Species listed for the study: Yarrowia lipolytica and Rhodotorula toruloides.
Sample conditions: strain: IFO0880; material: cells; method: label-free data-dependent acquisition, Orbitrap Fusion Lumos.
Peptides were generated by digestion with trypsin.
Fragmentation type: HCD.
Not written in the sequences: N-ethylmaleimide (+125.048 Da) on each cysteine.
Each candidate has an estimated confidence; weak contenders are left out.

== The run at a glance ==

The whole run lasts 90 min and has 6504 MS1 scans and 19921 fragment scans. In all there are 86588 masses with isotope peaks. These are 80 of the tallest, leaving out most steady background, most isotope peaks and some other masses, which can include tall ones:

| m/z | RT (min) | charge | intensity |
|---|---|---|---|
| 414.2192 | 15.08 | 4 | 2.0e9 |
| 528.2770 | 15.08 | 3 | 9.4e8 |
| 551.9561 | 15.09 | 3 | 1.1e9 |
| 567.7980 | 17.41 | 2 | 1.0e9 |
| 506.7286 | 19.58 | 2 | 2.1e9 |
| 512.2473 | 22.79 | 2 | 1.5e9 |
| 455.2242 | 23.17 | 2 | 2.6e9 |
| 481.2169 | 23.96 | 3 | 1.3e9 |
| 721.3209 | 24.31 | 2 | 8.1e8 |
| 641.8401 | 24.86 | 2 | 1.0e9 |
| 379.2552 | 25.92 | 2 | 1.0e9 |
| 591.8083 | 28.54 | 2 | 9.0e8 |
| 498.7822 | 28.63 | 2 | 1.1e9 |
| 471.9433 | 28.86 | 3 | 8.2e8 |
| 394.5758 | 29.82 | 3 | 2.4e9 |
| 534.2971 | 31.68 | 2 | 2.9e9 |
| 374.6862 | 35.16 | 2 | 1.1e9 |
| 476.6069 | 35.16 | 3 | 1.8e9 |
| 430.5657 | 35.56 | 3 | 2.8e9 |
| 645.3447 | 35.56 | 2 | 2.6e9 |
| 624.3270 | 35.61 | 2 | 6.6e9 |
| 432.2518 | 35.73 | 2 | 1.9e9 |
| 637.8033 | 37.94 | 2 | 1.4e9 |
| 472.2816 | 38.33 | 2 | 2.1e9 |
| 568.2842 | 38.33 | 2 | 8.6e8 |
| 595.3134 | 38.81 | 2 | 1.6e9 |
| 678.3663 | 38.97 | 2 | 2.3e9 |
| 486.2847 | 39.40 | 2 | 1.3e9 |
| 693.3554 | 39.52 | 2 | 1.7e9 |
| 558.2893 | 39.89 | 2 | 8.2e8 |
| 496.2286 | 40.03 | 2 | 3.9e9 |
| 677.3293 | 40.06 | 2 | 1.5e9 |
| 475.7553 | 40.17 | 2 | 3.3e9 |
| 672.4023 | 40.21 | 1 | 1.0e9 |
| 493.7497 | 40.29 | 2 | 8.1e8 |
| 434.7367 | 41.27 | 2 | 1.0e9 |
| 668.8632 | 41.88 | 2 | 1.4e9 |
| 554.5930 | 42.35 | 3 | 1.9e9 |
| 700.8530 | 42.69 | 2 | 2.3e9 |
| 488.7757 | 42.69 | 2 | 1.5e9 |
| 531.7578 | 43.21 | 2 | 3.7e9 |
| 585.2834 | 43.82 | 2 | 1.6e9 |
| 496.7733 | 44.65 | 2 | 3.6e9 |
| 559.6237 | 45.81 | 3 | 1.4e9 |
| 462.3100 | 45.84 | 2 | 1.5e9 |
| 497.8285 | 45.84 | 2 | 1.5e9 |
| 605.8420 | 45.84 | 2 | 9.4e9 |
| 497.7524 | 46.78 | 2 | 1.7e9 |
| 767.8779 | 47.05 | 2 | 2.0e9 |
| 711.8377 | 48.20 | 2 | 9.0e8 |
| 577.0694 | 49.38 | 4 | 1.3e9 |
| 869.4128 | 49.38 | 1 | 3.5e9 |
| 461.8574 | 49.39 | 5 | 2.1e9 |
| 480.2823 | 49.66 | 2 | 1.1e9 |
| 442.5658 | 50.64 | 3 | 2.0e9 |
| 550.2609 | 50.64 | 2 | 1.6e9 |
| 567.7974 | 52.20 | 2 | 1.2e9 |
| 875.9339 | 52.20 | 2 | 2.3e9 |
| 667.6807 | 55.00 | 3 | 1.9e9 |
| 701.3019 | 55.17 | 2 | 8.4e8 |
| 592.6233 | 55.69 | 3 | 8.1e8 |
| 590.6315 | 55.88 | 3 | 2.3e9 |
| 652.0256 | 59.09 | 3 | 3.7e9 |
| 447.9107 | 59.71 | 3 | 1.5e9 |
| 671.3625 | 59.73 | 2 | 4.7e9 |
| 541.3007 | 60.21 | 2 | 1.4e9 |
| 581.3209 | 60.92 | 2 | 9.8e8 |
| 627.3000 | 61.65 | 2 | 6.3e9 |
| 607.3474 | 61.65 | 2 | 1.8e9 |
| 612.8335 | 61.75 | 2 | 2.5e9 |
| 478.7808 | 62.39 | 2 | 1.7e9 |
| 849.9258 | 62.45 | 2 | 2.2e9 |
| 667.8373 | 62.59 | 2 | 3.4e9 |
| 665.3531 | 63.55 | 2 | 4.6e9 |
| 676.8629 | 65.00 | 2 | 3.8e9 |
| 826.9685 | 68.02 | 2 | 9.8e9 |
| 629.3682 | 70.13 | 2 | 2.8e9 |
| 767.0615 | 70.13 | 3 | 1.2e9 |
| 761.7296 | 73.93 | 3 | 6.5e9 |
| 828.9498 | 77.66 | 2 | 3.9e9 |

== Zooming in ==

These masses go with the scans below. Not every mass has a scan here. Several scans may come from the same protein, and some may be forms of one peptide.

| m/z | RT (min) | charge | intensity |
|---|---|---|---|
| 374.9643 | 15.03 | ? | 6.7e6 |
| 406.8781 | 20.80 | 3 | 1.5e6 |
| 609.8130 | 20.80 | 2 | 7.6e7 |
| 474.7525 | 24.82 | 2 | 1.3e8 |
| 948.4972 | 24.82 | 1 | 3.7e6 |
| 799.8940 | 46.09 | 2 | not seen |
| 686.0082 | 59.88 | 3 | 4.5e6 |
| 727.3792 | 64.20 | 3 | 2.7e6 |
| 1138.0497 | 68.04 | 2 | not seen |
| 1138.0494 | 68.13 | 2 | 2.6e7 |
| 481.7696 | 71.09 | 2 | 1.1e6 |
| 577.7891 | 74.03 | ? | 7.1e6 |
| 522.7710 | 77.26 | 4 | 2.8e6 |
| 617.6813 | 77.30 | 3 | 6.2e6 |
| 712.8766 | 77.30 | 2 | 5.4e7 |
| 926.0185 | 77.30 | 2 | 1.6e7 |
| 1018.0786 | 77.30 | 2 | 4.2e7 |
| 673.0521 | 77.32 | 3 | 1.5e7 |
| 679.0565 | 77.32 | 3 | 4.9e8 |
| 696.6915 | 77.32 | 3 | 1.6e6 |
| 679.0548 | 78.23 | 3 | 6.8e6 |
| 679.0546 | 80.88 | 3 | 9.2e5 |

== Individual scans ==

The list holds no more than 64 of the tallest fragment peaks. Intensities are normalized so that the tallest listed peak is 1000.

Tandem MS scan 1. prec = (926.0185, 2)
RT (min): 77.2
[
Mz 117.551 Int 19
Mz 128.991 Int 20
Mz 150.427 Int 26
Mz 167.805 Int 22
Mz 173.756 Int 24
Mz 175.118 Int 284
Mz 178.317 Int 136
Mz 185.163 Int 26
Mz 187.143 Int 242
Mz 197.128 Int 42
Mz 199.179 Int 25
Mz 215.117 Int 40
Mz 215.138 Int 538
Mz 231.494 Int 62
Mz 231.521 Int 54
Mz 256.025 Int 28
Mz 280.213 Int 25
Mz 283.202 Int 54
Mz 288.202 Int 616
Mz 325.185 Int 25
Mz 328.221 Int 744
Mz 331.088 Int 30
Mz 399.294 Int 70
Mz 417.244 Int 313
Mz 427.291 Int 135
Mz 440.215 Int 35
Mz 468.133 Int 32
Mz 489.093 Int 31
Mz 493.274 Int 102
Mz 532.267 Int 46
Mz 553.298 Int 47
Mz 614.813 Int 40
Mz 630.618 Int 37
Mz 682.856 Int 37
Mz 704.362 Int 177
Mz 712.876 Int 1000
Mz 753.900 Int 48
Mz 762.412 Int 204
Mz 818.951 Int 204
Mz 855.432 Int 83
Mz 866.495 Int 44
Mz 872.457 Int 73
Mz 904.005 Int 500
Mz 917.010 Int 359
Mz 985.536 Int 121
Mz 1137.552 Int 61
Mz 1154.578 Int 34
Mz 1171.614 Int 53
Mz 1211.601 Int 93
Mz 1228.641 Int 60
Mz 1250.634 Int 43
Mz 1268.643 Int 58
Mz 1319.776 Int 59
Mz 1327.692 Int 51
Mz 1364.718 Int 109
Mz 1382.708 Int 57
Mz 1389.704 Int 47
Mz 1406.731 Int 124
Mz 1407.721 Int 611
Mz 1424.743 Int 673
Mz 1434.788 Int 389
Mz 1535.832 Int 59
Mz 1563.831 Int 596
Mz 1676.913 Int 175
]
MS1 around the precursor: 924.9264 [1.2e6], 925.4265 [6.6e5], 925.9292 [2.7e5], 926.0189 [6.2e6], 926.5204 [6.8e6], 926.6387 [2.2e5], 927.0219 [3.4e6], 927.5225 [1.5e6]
Ions assigned:
| m/z | ion |
|---|---|
| 175.118 | y1+ |
| 187.143 | a2+ |
| 197.128 | b2-H2O+ |
| 215.138 | b2+ |
| 288.202 | y2+ |
| 328.221 | b3+ |
| 399.294 | a4+ |
| 417.244 | y3+ |
| 427.291 | b4+ |
| 440.215 | int(PVGGE) |
| 493.274 | y8++ |
| 532.267 | y4+ |
| 553.298 | int(PVGGEL) |
| 614.813 | y11++ |
| 704.362 | y13-NH3++ |
| 712.876 | y13++ |
| 753.900 | y14-NH3++ |
| 762.412 | y14++ |
| 818.951 | y15++ |
| 855.432 | y7-NH3+ |
| 866.495 | b9+ |
| 872.457 | y7+ |
| 917.010 | precursor-H2O++ |
| 985.536 | y8+ |
| 1154.578 | y10-NH3+ |
| 1171.614 | y10+ |
| 1211.601 | y11-NH3+ |
| 1319.776 | b13+ |
| 1327.692 | y12+ |
| 1406.731 | y13-H2O+ |
| 1407.721 | y13-NH3+ |
| 1424.743 | y13+ |
| 1434.788 | b14+ |
| 1535.832 | a15+ |
| 1563.831 | b15+ |
| 1676.913 | b16+ |
Best hit: TLLVPVGGELPSRDEIR [0.99]
From: ATP-citrate synthase (FGENESH: predicted gene_11.31, A0A0K3CJ29)

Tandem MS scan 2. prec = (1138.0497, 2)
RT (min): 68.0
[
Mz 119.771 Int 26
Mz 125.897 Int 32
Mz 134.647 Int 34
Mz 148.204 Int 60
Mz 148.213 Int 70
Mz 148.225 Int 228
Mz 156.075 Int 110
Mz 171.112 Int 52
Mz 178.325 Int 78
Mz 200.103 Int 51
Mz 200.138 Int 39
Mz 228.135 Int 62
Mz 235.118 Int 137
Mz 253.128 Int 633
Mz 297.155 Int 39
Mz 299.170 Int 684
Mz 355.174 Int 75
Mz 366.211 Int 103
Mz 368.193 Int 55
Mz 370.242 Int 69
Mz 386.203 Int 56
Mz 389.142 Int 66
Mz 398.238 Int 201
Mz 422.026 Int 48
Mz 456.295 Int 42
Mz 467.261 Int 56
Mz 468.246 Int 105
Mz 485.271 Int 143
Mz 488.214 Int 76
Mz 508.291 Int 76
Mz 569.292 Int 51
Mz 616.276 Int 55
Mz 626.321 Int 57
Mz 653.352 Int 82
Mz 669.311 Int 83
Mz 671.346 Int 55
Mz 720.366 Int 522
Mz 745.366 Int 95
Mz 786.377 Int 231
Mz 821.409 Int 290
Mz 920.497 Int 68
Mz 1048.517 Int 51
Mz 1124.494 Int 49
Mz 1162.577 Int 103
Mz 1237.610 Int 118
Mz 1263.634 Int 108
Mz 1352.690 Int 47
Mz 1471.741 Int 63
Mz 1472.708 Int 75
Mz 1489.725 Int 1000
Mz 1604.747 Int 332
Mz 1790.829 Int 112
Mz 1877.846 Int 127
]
Ions assigned:
| m/z | ion |
|---|---|
| 156.075 | y1+ |
| 171.112 | b2+ |
| 200.103 | int(AQ) |
| 200.138 | int(QV-CO) |
| 228.135 | int(QV) |
| 235.118 | y2-H2O+ |
| 253.128 | y2+ |
| 299.170 | b3+ |
| 366.211 | y3+ |
| 370.242 | a4+ |
| 386.203 | int(AQVS) |
| 389.142 | int(SWD) |
| 398.238 | b4+ |
| 467.261 | b5-H2O+ |
| 468.246 | b5-NH3+ |
| 485.271 | b5+ |
| 488.214 | int(VSWD) |
| 508.291 | y5+ |
| 671.346 | b6+ |
| 720.366 | y7+ |
| 745.366 | y14++ |
| 786.377 | b7+ |
| 821.409 | y8+ |
| 1162.577 | y11+ |
| 1263.634 | y12+ |
| 1472.708 | y14-NH3+ |
| 1489.725 | y14+ |
| 1604.747 | y15+ |
| 1790.829 | y16+ |
| 1877.846 | y17+ |
Best hit: VAQVSWDPETNQVTPDAALPH [0.99]
From: ATP-citrate synthase (FGENESH: predicted gene_11.31, A0A0K3CJ29)

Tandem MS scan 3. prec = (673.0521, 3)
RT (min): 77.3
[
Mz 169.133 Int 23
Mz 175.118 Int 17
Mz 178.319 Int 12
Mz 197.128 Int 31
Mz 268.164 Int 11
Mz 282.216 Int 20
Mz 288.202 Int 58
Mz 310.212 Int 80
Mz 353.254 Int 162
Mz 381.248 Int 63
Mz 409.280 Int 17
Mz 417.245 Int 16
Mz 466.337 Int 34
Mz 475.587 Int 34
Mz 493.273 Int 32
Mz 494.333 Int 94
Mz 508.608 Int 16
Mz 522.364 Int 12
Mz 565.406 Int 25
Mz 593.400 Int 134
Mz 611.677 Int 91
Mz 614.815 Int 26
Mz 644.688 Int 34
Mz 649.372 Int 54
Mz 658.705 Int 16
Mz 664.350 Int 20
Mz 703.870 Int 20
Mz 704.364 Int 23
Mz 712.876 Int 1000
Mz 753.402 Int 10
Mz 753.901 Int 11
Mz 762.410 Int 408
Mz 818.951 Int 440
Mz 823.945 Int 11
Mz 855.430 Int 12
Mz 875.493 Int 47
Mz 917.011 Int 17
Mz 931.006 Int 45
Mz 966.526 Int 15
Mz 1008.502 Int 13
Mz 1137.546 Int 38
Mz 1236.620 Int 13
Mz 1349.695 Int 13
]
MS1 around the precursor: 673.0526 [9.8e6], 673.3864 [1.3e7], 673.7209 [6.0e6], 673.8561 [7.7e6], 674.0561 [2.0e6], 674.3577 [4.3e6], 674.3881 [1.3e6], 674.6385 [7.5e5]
Compared with scan 1, the neutral mass is about 166.11 Da heavier. The two peak together, so the shorter may have broken off the longer in the ion source. Recurring here: scan 1's y1+, y2+, y3+, y8++, y11++, y13++, y14++ and y15++. Shifted by that mass: scan 1's b2+ to 381.248 (b4+ here), b3+ to 494.333 (b5+ here), b4+ to 593.400 (b6+ here).
Ions assigned:
| m/z | ion |
|---|---|
| 169.133 | int(LT(-h2o)-CO) |
| 175.118 | y1+ |
| 197.128 | int(LT(-h2o)) |
| 268.164 | b3+ |
| 288.202 | y2+ |
| 310.212 | int(LT(-h2o)L) |
| 353.254 | a4+ |
| 381.248 | b4+ |
| 409.280 | int(T(-h2o)LLV) |
| 417.245 | y3+ |
| 466.337 | a5+ |
| 493.273 | y8++ |
| 494.333 | b5+ |
| 565.406 | a6+ |
| 593.400 | b6+ |
| 611.677 | y17+++ |
| 614.815 | y11++ |
| 649.372 | y18+++ |
| 664.350 | y12++ |
| 703.870 | y13-H2O++ |
| 704.364 | y13-NH3++ |
| 712.876 | y13++ |
| 753.402 | y14-H2O++ |
| 753.901 | y14-NH3++ |
| 762.410 | y14++ |
| 818.951 | y15++ |
| 855.430 | y7-NH3+ |
| 875.493 | y16++ |
| 917.011 | y17++ |
Best hit: ALT(-h2o)LLVPVGGELPSRDEIR [0.90]
From: ATP-citrate synthase (FGENESH: predicted gene_11.31, A0A0K3CJ29)

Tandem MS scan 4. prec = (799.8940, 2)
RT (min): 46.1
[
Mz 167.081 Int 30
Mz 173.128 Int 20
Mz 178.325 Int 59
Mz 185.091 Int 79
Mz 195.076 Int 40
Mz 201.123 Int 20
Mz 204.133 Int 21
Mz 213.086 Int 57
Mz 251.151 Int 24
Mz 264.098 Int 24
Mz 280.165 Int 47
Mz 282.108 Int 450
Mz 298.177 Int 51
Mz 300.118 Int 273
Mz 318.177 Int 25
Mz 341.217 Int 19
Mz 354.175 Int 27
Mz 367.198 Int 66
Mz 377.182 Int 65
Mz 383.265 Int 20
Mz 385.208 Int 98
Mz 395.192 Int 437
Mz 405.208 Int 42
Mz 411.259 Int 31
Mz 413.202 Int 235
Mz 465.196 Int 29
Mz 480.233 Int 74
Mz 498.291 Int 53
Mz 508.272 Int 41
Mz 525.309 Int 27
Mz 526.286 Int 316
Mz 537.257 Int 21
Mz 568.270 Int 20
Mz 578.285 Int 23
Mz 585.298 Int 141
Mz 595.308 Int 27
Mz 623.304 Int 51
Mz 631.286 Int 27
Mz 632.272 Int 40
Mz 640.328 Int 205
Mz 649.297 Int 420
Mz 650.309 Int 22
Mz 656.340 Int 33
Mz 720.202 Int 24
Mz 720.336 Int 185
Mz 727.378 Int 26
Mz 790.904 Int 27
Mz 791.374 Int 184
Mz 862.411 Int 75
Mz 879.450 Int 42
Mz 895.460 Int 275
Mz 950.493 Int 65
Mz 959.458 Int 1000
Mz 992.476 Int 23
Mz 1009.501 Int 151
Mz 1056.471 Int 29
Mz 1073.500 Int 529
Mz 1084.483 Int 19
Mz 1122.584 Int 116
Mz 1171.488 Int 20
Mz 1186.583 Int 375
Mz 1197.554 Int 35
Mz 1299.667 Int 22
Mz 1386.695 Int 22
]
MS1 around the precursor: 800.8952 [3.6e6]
Ions assigned:
| m/z | ion |
|---|---|
| 173.128 | int(SI-CO) |
| 185.091 | a2+ |
| 195.076 | b2-H2O+ |
| 201.123 | int(SI) |
| 204.133 | y2+ |
| 213.086 | b2+ |
| 280.165 | int(PSI-H2O) |
| 282.108 | b3-H2O+ |
| 298.177 | int(PSI) |
| 300.118 | b3+ |
| 318.177 | y3+ |
| 341.217 | int(IIN) |
| 354.175 | int(NPAA) |
| 385.208 | a4+ |
| 395.192 | b4-H2O+ |
| 405.208 | y4+ |
| 411.259 | int(PSII) |
| 413.202 | b4+ |
| 480.233 | y10++ |
| 498.291 | a5+ |
| 508.272 | b5-H2O+ |
| 526.286 | b5+ |
| 537.257 | y11++ |
| 585.298 | y6-CH4SO+ |
| 623.304 | b6-NH3+ |
| 631.286 | y6-H2O+ |
| 632.272 | y6-NH3+ |
| 640.328 | b6+ |
| 649.297 | y6+ |
| 720.336 | y7+ |
| 791.374 | y8+ |
| 862.411 | y9+ |
| 879.450 | b9+ |
| 895.460 | y10-CH4SO+ |
| 950.493 | b10+ |
| 959.458 | y10+ |
| 1009.501 | y11-CH4SO+ |
| 1056.471 | y11-NH3+ |
| 1073.500 | y11+ |
| 1122.584 | y12-CH4SO+ |
| 1186.583 | y12+ |
| 1299.667 | y13+ |
| 1386.695 | y14+ |
Best hit: DPSIINPAAAPM(ox)SNGK [0.99]
From: ATP-citrate synthase (FGENESH: predicted gene_11.31, A0A0K3CJ29)

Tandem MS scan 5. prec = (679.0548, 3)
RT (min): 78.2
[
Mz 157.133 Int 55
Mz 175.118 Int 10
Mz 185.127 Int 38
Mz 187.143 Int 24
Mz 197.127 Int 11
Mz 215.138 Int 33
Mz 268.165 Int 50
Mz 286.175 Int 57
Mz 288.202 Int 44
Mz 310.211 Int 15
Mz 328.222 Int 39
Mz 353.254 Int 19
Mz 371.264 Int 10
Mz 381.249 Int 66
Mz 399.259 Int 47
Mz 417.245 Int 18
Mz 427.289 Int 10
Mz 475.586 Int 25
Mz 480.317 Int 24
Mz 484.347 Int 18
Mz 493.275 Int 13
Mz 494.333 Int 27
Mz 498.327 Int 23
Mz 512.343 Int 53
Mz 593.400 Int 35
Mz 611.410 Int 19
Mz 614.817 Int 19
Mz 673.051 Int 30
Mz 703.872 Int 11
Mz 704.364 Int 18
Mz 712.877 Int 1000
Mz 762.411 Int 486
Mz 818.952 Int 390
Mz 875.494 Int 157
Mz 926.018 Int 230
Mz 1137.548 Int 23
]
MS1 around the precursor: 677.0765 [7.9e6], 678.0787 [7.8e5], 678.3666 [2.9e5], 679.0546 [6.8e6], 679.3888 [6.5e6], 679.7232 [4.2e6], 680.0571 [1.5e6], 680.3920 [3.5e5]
Compared with scan 3, the neutral mass is about 18.01 Da heavier. The peaks in common include scan 3's y2+, y3+, y8++, y11++, y13++, y14++, y15++ and y16++. Shifted by that mass, divided by the ion's charge: that scan's b3+ to 286.175, b4+ to 399.259, b5+ to 512.343, b6+ to 611.410, y17++ to 926.018.
Ions assigned:
| m/z | ion |
|---|---|
| 157.133 | a2+ |
| 175.118 | y1+ |
| 185.127 | b2+ |
| 187.143 | int(LT-CO) |
| 197.127 | int(VP) |
| 215.138 | int(LT) |
| 268.165 | b3-H2O+ |
| 286.175 | b3+ |
| 288.202 | y2+ |
| 310.211 | int(LVP) |
| 328.222 | int(LTL) |
| 371.264 | a4+ |
| 381.249 | b4-H2O+ |
| 399.259 | b4+ |
| 417.245 | y3+ |
| 427.289 | int(TLLV) |
| 484.347 | a5+ |
| 493.275 | y8++ |
| 494.333 | b5-H2O+ |
| 512.343 | b5+ |
| 593.400 | b6-H2O+ |
| 611.410 | b6+ |
| 614.817 | y11++ |
| 673.051 | precursor-H2O+++ |
| 703.872 | y13-H2O++ |
| 704.364 | y13-NH3++ |
| 712.877 | y13++ |
| 762.411 | y14++ |
| 818.952 | y15++ |
| 875.494 | y16++ |
| 926.018 | y17++ |
Best hit: ALTLLVPVGGELPSRDEIR [0.99]
From: ATP-citrate synthase (FGENESH: predicted gene_11.31, A0A0K3CJ29)

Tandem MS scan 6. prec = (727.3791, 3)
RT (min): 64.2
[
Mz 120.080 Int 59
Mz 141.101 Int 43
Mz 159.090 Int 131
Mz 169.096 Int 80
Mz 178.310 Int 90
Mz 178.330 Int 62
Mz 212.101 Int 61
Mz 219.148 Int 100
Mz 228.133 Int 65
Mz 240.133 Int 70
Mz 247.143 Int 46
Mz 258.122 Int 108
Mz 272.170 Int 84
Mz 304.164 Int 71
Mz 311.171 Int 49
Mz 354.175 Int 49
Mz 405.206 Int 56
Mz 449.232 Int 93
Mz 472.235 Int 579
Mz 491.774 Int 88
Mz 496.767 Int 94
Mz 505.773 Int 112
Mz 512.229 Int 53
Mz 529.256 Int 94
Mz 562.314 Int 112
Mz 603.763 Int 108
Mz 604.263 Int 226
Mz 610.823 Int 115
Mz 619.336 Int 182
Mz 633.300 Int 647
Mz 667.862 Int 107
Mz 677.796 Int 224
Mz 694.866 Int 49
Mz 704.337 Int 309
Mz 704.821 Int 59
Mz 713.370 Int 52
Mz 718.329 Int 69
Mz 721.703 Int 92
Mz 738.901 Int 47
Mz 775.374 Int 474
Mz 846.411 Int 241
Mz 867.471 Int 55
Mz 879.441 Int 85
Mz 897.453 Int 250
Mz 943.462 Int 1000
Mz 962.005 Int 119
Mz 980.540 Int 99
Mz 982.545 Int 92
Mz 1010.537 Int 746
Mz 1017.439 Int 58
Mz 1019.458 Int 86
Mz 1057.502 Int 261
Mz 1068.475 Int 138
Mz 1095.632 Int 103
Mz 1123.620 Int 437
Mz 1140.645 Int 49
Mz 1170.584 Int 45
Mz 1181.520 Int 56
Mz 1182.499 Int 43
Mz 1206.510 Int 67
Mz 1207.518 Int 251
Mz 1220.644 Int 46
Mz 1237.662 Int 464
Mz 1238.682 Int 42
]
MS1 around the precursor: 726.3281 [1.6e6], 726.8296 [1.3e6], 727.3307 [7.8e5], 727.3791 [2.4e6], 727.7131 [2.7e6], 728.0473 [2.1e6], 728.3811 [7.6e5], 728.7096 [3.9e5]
Ions assigned:
| m/z | ion |
|---|---|
| 141.101 | int(PA-CO) |
| 159.090 | immonium W |
| 169.096 | int(PA) |
| 212.101 | int(NP) |
| 228.133 | int(IN) |
| 240.133 | int(PAA) |
| 258.122 | b2+ |
| 311.171 | int(PAAA) |
| 354.175 | int(NPAA) |
| 405.206 | y4+ |
| 449.232 | b8++ |
| 472.235 | y10++ |
| 496.767 | b9-H2O++ |
| 505.773 | b9++ |
| 529.256 | y11++ |
| 562.314 | b10++ |
| 610.823 | b11-NH3++ |
| 619.336 | b11++ |
| 633.300 | y6+ |
| 667.862 | b12++ |
| 694.866 | b13-NH3++ |
| 704.337 | y7+ |
| 713.370 | b6+ |
| 721.703 | precursor-NH3+++ |
| 738.901 | b14++ |
| 775.374 | y8+ |
| 846.411 | y9+ |
| 879.441 | b8-H2O+ |
| 897.453 | b8+ |
| 943.462 | y10+ |
| 962.005 | y19++ |
| 982.545 | a9+ |
| 1010.537 | b9+ |
| 1057.502 | y11+ |
| 1095.632 | a10+ |
| 1123.620 | b10+ |
| 1170.584 | y12+ |
| 1220.644 | b11-NH3+ |
| 1237.662 | b11+ |
Best hit: WAIARDPSIINPAAAPMSNGK [0.99]
From: ATP-citrate synthase (FGENESH: predicted gene_11.31, A0A0K3CJ29)

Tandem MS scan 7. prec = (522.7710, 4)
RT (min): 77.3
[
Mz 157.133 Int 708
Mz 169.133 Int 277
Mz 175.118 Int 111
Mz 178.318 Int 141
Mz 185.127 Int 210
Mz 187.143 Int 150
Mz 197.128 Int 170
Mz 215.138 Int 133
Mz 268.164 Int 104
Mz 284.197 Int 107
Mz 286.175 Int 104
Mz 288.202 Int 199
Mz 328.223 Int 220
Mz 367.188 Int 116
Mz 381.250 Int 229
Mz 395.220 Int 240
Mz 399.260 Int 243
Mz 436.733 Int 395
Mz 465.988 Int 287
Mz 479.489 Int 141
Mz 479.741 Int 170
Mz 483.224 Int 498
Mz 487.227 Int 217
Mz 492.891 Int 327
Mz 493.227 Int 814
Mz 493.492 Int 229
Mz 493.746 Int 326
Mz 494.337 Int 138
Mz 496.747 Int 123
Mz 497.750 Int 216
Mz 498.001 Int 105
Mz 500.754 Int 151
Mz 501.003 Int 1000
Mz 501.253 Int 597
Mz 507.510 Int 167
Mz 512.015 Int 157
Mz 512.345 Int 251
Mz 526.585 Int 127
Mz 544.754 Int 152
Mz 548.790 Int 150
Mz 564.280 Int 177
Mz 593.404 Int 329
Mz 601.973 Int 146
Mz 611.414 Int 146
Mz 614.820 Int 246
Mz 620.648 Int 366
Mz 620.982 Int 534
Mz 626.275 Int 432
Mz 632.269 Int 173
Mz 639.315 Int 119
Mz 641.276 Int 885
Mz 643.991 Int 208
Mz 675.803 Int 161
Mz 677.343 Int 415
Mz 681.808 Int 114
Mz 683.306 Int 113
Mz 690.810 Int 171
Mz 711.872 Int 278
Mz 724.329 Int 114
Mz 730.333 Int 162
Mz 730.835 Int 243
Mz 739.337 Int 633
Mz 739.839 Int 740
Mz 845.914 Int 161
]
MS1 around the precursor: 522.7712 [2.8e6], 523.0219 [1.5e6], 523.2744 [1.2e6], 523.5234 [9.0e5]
Relative to scan 5, the neutral mass is about 52.91 Da heavier. The peaks in common include that scan's b2+, b3+, b4+, b5+, b6+, y1+ and y2+. Shifted by that mass, divided by the ion's charge: scan 5's y11++ to 641.276, y13++ to 739.337.
Ions assigned:
| m/z | ion |
|---|---|
| 157.133 | a2+ |
| 175.118 | y1+ |
| 185.127 | b2+ |
| 268.164 | b3-H2O+ |
| 286.175 | b3+ |
| 288.202 | y2+ |
| 328.223 | int(LTL) |
| 381.250 | b4-H2O+ |
| 399.260 | b4+ |
| 436.733 | y7++ |
| 493.227 | y13+++ |
| 494.337 | b5-H2O+ |
| 512.345 | b5+ |
| 593.404 | b6-H2O+ |
| 611.414 | b6+ |
| 632.269 | y11-H2O++ |
| 641.276 | y11++ |
| 681.808 | y12-H2O++ |
| 690.810 | y12++ |
| 730.333 | y13-H2O++ |
| 730.835 | y13-H2O++ isotope |
| 739.337 | y13++ |
| 739.839 | y13++ isotope |
Best hit: ALTLLVPVGGELPSRDEIR with an iron(III) ion in place of three protons (+52.911 Da) (unlocalised) [0.90]
From: ATP-citrate synthase (FGENESH: predicted gene_11.31, A0A0K3CJ29)

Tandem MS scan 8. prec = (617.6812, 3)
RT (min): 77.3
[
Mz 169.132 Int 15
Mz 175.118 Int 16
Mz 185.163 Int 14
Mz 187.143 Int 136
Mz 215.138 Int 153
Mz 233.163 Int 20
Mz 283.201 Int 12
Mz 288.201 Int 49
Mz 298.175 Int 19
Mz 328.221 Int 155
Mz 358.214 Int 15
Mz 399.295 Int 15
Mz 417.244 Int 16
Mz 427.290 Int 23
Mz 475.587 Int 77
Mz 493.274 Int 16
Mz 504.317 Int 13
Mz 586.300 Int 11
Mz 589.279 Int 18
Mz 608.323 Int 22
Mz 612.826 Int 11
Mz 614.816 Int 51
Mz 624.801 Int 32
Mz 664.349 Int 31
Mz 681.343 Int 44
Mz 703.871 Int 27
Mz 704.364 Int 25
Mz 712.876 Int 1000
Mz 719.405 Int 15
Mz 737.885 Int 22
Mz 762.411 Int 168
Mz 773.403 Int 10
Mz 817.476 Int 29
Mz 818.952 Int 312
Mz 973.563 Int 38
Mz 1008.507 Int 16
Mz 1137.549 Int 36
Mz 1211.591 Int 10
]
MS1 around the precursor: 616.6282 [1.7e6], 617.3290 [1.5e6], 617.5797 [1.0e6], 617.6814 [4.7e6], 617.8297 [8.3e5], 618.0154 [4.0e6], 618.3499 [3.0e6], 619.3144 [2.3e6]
The same neutral mass as scan 1, in a different charge state and at about the same time. Shared peaks include that scan's y1+, y2+, y3+, y8++, y11++, y13++, y14++ and y15++.
Ions assigned:
| m/z | ion |
|---|---|
| 175.118 | y1+ |
| 187.143 | a2+ |
| 215.138 | b2+ |
| 288.201 | y2+ |
| 298.175 | int(LPS) |
| 328.221 | b3+ |
| 399.295 | a4+ |
| 417.244 | y3+ |
| 427.290 | b4+ |
| 493.274 | y8++ |
| 586.300 | y10++ |
| 614.816 | y11++ |
| 664.349 | y12++ |
| 703.871 | y13-H2O++ |
| 704.364 | y13-NH3++ |
| 712.876 | y13++ |
| 762.411 | y14++ |
| 818.952 | y15++ |
| 1211.591 | y11-NH3+ |
Best hit: TLLVPVGGELPSRDEIR [0.99]
From: ATP-citrate synthase (FGENESH: predicted gene_11.31, A0A0K3CJ29)

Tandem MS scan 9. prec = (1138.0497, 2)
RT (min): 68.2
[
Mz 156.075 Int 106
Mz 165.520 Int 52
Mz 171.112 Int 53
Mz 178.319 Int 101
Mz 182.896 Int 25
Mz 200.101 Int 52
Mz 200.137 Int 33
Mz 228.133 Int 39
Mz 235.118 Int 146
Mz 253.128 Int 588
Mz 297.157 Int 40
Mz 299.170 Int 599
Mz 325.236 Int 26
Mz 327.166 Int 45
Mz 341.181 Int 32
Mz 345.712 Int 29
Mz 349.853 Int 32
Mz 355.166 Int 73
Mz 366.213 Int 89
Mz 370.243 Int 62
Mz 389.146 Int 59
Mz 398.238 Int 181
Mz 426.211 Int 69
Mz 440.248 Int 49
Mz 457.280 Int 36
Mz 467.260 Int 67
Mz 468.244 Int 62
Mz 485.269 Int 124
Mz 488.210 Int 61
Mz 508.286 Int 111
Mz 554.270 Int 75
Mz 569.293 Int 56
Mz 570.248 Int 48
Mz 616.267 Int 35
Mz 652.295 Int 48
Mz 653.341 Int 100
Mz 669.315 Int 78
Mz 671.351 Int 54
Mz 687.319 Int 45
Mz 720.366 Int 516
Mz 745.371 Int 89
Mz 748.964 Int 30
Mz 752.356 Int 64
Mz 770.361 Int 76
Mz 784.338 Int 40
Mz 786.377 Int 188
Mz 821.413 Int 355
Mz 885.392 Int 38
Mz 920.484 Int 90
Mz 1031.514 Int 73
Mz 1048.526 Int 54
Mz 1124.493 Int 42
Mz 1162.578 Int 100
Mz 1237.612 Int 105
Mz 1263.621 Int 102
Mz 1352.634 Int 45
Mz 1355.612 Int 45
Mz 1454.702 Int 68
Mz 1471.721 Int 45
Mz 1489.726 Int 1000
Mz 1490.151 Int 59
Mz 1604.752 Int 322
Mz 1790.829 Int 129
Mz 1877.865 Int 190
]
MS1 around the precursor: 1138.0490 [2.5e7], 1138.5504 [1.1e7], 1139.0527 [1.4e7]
The same precursor as scan 2 and at about the same time. The peaks in common include scan 2's y8+, y11+, y12+, y14+, y14++, y15+, y16+ and y17+.
Ions assigned:
| m/z | ion |
|---|---|
| 156.075 | y1+ |
| 171.112 | b2+ |
| 200.101 | int(AQ) |
| 200.137 | int(QV-CO) |
| 228.133 | int(QV) |
| 235.118 | y2-H2O+ |
| 253.128 | y2+ |
| 299.170 | b3+ |
| 366.213 | y3+ |
| 370.243 | a4+ |
| 389.146 | int(SWD) |
| 398.238 | b4+ |
| 467.260 | b5-H2O+ |
| 468.244 | b5-NH3+ |
| 485.269 | b5+ |
| 488.210 | int(VSWD) |
| 508.286 | y5+ |
| 570.248 | int(PETNQ) |
| 653.341 | b6-H2O+ |
| 669.315 | int(PETNQV) |
| 671.351 | b6+ |
| 720.366 | y7+ |
| 745.371 | y14++ |
| 786.377 | b7+ |
| 821.413 | y8+ |
| 920.484 | y9+ |
| 1031.514 | y10-NH3+ |
| 1048.526 | y10+ |
| 1162.578 | y11+ |
| 1263.621 | y12+ |
| 1355.612 | b12+ |
| 1454.702 | b13+ |
| 1471.721 | y14-H2O+ |
| 1489.726 | y14+ |
| 1604.752 | y15+ |
| 1790.829 | y16+ |
| 1877.865 | y17+ |
Best hit: VAQVSWDPETNQVTPDAALPH [0.99]
From: ATP-citrate synthase (FGENESH: predicted gene_11.31, A0A0K3CJ29)

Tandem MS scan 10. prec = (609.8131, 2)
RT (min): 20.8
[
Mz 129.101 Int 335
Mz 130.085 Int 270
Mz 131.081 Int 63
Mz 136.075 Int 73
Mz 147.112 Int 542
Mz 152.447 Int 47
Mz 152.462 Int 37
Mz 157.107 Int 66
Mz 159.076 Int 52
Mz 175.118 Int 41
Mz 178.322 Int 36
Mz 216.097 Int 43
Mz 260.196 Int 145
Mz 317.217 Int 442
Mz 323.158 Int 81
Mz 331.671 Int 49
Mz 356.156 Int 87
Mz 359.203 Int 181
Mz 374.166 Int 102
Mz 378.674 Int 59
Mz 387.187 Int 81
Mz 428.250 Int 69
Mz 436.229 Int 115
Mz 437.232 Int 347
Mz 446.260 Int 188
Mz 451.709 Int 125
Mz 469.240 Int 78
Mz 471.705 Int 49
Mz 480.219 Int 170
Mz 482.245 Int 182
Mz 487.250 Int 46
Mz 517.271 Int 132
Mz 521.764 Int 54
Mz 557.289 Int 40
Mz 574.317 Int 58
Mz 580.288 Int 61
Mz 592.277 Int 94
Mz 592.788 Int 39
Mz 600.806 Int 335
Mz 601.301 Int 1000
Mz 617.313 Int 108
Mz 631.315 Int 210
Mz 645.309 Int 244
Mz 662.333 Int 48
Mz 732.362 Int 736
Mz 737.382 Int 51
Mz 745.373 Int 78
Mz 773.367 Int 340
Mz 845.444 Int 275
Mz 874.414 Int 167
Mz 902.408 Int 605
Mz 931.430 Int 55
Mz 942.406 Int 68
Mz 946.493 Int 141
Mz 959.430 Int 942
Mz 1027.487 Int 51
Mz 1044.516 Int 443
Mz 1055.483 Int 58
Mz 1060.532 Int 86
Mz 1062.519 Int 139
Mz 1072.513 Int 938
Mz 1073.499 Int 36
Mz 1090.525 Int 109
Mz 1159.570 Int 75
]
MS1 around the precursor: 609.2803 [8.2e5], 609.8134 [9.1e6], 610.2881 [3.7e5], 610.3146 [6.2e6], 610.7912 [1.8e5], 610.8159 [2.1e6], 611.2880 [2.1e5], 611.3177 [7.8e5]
Ions assigned:
| m/z | ion |
|---|---|
| 129.101 | y1-H2O+ |
| 130.085 | y1-NH3+ |
| 136.075 | immonium Y |
| 147.112 | y1+ |
| 260.196 | y2+ |
| 317.217 | y3+ |
| 323.158 | b6++ |
| 378.674 | b7-NH3++ |
| 387.187 | b7++ |
| 428.250 | y4-H2O+ |
| 446.260 | y4+ |
| 451.709 | b8++ |
| 471.705 | b9-NH3++ |
| 480.219 | b9++ |
| 482.245 | b5+ |
| 557.289 | y5-NH3+ |
| 574.317 | y5+ |
| 600.806 | precursor-H2O++ |
| 601.301 | precursor-NH3++ |
| 617.313 | a6+ |
| 645.309 | b6+ |
| 737.382 | y6+ |
| 745.373 | a7+ |
| 773.367 | b7+ |
| 874.414 | a8+ |
| 902.408 | b8+ |
| 931.430 | a9+ |
| 942.406 | b9-NH3+ |
| 959.430 | b9+ |
| 1044.516 | y10-H2O+ |
| 1055.483 | b10-NH3+ |
| 1062.519 | y10+ |
| 1072.513 | b10+ |
Best hit: RGGPNYQEGLK [0.99]
From: ATP-citrate synthase (FGENESH: predicted gene_11.31, A0A0K3CJ29)

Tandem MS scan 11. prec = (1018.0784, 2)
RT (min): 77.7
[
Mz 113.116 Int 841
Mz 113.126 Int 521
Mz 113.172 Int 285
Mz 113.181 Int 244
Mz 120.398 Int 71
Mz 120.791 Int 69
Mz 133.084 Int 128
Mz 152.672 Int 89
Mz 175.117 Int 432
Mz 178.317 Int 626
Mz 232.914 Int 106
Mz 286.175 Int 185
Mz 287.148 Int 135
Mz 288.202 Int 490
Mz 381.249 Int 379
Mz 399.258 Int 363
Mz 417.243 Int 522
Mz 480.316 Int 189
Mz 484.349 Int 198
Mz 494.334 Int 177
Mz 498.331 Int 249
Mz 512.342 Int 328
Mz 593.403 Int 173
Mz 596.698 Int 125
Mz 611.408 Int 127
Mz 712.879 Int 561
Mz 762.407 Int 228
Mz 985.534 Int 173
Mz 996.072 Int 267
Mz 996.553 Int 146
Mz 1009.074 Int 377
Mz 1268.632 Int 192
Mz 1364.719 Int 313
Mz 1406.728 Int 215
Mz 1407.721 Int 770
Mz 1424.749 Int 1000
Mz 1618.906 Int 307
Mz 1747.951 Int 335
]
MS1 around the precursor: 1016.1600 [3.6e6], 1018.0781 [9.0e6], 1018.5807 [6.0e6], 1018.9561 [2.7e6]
Same neutral mass as scan 5, in a different charge state. The peaks in common include that scan's b4+, b5+, b6+, y1+, y2+, y3+, y13++ and y14++.
Ions assigned:
| m/z | ion |
|---|---|
| 175.117 | y1+ |
| 286.175 | b3+ |
| 288.202 | y2+ |
| 381.249 | b4-H2O+ |
| 399.258 | b4+ |
| 417.243 | y3+ |
| 484.349 | a5+ |
| 494.334 | b5-H2O+ |
| 512.342 | b5+ |
| 593.403 | b6-H2O+ |
| 611.408 | b6+ |
| 712.879 | y13++ |
| 762.407 | y14++ |
| 985.534 | y8+ |
| 1009.074 | precursor-H2O++ |
| 1406.728 | y13-H2O+ |
| 1407.721 | y13-NH3+ |
| 1424.749 | y13+ |
| 1618.906 | b16+ |
| 1747.951 | b17+ |
Best hit: ALTLLVPVGGELPSRDEIR [0.90]
From: ATP-citrate synthase (FGENESH: predicted gene_11.31, A0A0K3CJ29)

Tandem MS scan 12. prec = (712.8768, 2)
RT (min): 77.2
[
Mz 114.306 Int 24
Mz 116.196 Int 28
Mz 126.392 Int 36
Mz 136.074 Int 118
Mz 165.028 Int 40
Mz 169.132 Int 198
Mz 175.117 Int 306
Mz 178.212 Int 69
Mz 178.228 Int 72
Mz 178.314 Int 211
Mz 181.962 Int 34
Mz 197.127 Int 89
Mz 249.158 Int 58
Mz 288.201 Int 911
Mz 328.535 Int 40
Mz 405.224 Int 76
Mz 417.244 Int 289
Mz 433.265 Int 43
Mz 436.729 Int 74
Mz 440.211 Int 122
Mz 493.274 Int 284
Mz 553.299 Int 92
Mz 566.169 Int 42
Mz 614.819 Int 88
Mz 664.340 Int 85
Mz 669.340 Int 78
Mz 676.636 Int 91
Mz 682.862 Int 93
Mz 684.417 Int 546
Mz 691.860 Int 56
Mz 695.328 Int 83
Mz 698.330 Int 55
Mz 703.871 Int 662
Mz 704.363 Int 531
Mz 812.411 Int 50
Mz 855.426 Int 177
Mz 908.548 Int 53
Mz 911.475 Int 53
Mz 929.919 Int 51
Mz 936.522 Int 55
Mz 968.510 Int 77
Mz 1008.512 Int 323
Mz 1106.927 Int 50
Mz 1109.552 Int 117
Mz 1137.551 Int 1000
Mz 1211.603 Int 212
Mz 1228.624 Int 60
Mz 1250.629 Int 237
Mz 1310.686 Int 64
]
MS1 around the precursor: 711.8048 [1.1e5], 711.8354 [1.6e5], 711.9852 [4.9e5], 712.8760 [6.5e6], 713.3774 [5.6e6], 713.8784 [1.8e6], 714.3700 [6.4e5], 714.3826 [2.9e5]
Compared with scan 8, the neutral mass is about 426.28 Da lighter. The two peak together, so the shorter may have broken off the longer in the ion source. Shared peaks include that scan's y1+, y2+, y3+, y8++, y11++ and y12++.
Ions assigned:
| m/z | ion |
|---|---|
| 169.132 | a2+ |
| 175.117 | y1+ |
| 197.127 | b2+ |
| 288.201 | y2+ |
| 417.244 | y3+ |
| 436.729 | y7++ |
| 440.211 | b5+ |
| 493.274 | y8++ |
| 553.299 | b6+ |
| 614.819 | y11++ |
| 664.340 | y12++ |
| 703.871 | precursor-H2O++ |
| 704.363 | precursor-NH3++ |
| 855.426 | y7-NH3+ |
| 968.510 | y8-NH3+ |
| 1008.512 | b10+ |
| 1109.552 | a11+ |
| 1137.551 | b11+ |
| 1211.603 | y11-NH3+ |
| 1228.624 | y11+ |
| 1250.629 | b12+ |
| 1310.686 | y12-NH3+ |
Best hit: PVGGELPSRDEIR [0.99]
From: ATP-citrate synthase (FGENESH: predicted gene_11.31, A0A0K3CJ29)

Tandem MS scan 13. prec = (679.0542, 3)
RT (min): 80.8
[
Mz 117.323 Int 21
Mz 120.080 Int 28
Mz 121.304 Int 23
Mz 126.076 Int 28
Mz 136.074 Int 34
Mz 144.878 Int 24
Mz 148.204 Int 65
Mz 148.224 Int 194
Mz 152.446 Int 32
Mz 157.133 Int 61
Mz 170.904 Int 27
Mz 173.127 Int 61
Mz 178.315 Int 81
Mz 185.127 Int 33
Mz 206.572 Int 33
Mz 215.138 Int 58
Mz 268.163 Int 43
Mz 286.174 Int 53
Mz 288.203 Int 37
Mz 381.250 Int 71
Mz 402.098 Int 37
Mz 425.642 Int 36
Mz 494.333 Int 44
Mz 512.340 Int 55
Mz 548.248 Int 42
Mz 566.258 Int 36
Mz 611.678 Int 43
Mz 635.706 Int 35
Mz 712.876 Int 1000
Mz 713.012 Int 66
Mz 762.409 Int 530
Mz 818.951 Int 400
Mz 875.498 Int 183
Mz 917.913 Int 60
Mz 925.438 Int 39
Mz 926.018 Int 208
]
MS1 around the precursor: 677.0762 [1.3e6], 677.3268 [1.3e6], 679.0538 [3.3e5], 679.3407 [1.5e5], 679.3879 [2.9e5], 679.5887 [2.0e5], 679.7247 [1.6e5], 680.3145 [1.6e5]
Same neutral mass as scan 11, in a different charge state, but 3 min later. The peaks in common include scan 11's b3+, b5+, y2+, y13++ and y14++.
Ions assigned:
| m/z | ion |
|---|---|
| 157.133 | a2+ |
| 185.127 | b2+ |
| 215.138 | int(LT) |
| 268.163 | b3-H2O+ |
| 286.174 | b3+ |
| 288.203 | y2+ |
| 381.250 | b4-H2O+ |
| 494.333 | b5-H2O+ |
| 512.340 | b5+ |
| 712.876 | y13++ |
| 762.409 | y14++ |
| 818.951 | y15++ |
| 875.498 | y16++ |
| 926.018 | y17++ |
Best hit: ALTLLVPVGGELPSRDEIR [0.90]
From: ATP-citrate synthase (FGENESH: predicted gene_11.31, A0A0K3CJ29)

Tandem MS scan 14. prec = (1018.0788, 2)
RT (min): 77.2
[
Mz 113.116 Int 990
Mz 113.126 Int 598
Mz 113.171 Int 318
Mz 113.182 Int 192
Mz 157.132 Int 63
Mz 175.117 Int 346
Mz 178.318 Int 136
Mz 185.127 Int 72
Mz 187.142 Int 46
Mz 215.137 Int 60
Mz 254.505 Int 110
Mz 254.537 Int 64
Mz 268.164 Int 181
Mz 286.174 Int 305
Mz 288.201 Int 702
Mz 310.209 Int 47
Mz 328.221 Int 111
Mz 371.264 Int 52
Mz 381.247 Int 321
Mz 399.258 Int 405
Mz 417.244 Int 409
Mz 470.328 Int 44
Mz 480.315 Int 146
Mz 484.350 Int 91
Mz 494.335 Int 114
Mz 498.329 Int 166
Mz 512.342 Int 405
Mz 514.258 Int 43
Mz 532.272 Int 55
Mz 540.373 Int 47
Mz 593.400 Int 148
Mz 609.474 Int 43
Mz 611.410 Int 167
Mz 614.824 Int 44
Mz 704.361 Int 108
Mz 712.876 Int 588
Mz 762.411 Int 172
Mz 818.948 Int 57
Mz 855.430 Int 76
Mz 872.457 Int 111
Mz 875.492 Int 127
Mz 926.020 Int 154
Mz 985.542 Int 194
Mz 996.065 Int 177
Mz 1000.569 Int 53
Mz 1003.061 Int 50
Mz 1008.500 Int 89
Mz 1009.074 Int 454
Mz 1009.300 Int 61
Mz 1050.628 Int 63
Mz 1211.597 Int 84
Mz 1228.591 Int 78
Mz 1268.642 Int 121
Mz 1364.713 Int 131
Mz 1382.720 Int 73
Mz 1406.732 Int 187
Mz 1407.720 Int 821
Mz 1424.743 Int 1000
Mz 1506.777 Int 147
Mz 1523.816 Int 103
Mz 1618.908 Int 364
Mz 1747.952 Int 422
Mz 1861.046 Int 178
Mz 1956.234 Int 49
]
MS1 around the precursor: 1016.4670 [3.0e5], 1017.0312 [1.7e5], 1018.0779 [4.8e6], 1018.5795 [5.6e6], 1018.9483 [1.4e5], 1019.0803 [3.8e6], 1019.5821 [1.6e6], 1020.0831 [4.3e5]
Same neutral mass as scan 5, in a different charge state. The peaks in common include scan 5's y2+, y3+, y11++, y13++, y14++, y15++, y16++ and y17++.
Ions assigned:
| m/z | ion |
|---|---|
| 157.132 | a2+ |
| 175.117 | y1+ |
| 185.127 | b2+ |
| 187.142 | int(LT-CO) |
| 215.137 | int(LT) |
| 268.164 | b3-H2O+ |
| 286.174 | b3+ |
| 288.201 | y2+ |
| 310.209 | int(LVP) |
| 328.221 | int(LTL) |
| 371.264 | a4+ |
| 381.247 | b4-H2O+ |
| 399.258 | b4+ |
| 417.244 | y3+ |
| 484.350 | a5+ |
| 494.335 | b5-H2O+ |
| 512.342 | b5+ |
| 514.258 | y4-H2O+ |
| 532.272 | y4+ |
| 593.400 | b6-H2O+ |
| 611.410 | b6+ |
| 614.824 | y11++ |
| 704.361 | y13-NH3++ |
| 712.876 | y13++ |
| 762.411 | y14++ |
| 818.948 | y15++ |
| 855.430 | y7-NH3+ |
| 872.457 | y7+ |
| 875.492 | y16++ |
| 926.020 | y17++ |
| 985.542 | y8+ |
| 1009.074 | precursor-H2O++ |
| 1050.628 | b11+ |
| 1211.597 | y11-NH3+ |
| 1406.732 | y13-H2O+ |
| 1407.720 | y13-NH3+ |
| 1424.743 | y13+ |
| 1506.777 | y14-NH3+ |
| 1523.816 | y14+ |
| 1618.908 | b16+ |
| 1747.952 | b17+ |
| 1861.046 | b18+ |
Best hit: ALTLLVPVGGELPSRDEIR [0.99]
From: ATP-citrate synthase (FGENESH: predicted gene_11.31, A0A0K3CJ29)

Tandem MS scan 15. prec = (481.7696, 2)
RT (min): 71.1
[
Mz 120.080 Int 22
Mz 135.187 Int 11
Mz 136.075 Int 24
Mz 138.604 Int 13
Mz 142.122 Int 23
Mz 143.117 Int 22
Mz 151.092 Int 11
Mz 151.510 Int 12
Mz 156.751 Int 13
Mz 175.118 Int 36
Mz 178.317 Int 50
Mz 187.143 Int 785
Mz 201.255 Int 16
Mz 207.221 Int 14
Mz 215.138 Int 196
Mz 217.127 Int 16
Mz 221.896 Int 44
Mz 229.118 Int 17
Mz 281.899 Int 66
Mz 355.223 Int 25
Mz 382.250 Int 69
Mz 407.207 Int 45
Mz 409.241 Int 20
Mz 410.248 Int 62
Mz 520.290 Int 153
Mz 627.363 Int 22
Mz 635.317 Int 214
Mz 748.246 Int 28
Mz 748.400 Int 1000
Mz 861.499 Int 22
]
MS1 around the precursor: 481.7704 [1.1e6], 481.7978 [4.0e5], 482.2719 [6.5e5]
Ions assigned:
| m/z | ion |
|---|---|
| 175.118 | y1+ |
| 187.143 | a2+ |
| 215.138 | b2+ |
| 229.118 | int(LD) |
| 407.207 | y3+ |
| 520.290 | y4+ |
| 635.317 | y5+ |
| 748.400 | y6+ |
Best hit: TILDLMTR [0.99]
From: ATP-citrate synthase (FGENESH: predicted gene_11.31, A0A0K3CJ29)

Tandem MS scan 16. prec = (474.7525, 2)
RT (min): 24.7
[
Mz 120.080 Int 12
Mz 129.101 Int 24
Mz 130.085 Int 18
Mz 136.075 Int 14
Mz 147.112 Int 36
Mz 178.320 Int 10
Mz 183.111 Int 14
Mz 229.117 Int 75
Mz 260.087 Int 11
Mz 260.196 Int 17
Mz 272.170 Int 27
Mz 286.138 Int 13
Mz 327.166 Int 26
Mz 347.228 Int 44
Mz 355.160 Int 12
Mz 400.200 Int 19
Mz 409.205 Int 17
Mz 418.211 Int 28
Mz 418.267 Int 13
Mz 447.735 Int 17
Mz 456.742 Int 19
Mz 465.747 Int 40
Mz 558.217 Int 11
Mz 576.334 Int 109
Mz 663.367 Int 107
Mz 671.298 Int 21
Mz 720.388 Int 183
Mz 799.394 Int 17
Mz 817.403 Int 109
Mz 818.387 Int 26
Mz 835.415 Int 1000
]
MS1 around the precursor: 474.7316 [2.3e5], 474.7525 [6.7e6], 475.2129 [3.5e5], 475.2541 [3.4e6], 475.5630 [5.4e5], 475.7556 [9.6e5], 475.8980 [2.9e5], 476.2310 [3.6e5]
Ions assigned:
| m/z | ion |
|---|---|
| 129.101 | y1-H2O+ |
| 130.085 | y1-NH3+ |
| 147.112 | y1+ |
| 229.117 | b2+ |
| 260.087 | int(DGS) |
| 260.196 | y2+ |
| 286.138 | b3+ |
| 347.228 | y3+ |
| 355.160 | b4-H2O+ |
| 409.205 | y9-H2O++ |
| 418.211 | y9++ |
| 418.267 | y4+ |
| 465.747 | precursor-H2O++ |
| 576.334 | y6+ |
| 663.367 | y7+ |
| 671.298 | b8-H2O+ |
| 720.388 | y8+ |
| 817.403 | y9-H2O+ |
| 818.387 | y9-NH3+ |
| 835.415 | y9+ |
Best hit: LDGSTGASLK [0.99]
From: ATP-citrate synthase (FGENESH: predicted gene_11.31, A0A0K3CJ29)

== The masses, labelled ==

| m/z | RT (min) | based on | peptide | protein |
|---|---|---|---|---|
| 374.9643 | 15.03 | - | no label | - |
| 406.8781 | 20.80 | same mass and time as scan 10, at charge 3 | RGGPNYQEGLK | ATP-citrate synthase (A0A0K3CJ29) |
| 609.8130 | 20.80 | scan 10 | RGGPNYQEGLK | ATP-citrate synthase (A0A0K3CJ29) |
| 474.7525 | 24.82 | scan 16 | LDGSTGASLK | ATP-citrate synthase (A0A0K3CJ29) |
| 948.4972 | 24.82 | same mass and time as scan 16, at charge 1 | LDGSTGASLK | ATP-citrate synthase (A0A0K3CJ29) |
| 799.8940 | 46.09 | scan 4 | DPSIINPAAAPM(ox)SNGK | ATP-citrate synthase (A0A0K3CJ29) |
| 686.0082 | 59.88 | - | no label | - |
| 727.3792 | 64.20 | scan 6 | WAIARDPSIINPAAAPMSNGK | ATP-citrate synthase (A0A0K3CJ29) |
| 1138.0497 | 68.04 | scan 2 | VAQVSWDPETNQVTPDAALPH | ATP-citrate synthase (A0A0K3CJ29) |
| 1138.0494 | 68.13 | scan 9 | VAQVSWDPETNQVTPDAALPH | ATP-citrate synthase (A0A0K3CJ29) |
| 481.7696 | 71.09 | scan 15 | TILDLMTR | ATP-citrate synthase (A0A0K3CJ29) |
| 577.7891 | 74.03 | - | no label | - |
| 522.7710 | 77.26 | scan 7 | ALTLLVPVGGELPSRDEIR with an iron(III) ion in place of three protons (+52.911 Da); the site is not settled | ATP-citrate synthase (A0A0K3CJ29) |
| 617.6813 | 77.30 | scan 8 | TLLVPVGGELPSRDEIR | ATP-citrate synthase (A0A0K3CJ29) |
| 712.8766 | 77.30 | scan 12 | PVGGELPSRDEIR | ATP-citrate synthase (A0A0K3CJ29) |
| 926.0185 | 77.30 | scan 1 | TLLVPVGGELPSRDEIR | ATP-citrate synthase (A0A0K3CJ29) |
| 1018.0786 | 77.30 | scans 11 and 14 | ALTLLVPVGGELPSRDEIR | ATP-citrate synthase (A0A0K3CJ29) |
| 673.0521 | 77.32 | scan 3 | ALT(-h2o)LLVPVGGELPSRDEIR | ATP-citrate synthase (A0A0K3CJ29) |
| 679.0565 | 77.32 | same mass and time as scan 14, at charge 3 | ALTLLVPVGGELPSRDEIR | ATP-citrate synthase (A0A0K3CJ29) |
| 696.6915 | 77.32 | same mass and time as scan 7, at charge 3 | ALTLLVPVGGELPSRDEIR + an iron(III) ion in place of three protons (+52.911 Da) (site open) | ATP-citrate synthase (A0A0K3CJ29) |
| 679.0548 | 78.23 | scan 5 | ALTLLVPVGGELPSRDEIR | ATP-citrate synthase (A0A0K3CJ29) |
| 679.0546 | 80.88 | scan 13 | ALTLLVPVGGELPSRDEIR | ATP-citrate synthase (A0A0K3CJ29) |

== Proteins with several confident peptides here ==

- Scans 1, 2, 3, 4, 5, 6, 7, 8, 9, 10, 11, 12, 13, 14, 15 and 16: 9 peptides of ATP-citrate synthase (FGENESH: predicted gene_11.31, A0A0K3CJ29). These scans cover residues 42-62, 163-181, 255-275, 304-313, 370-377 and 428-438 of its 1157 residues.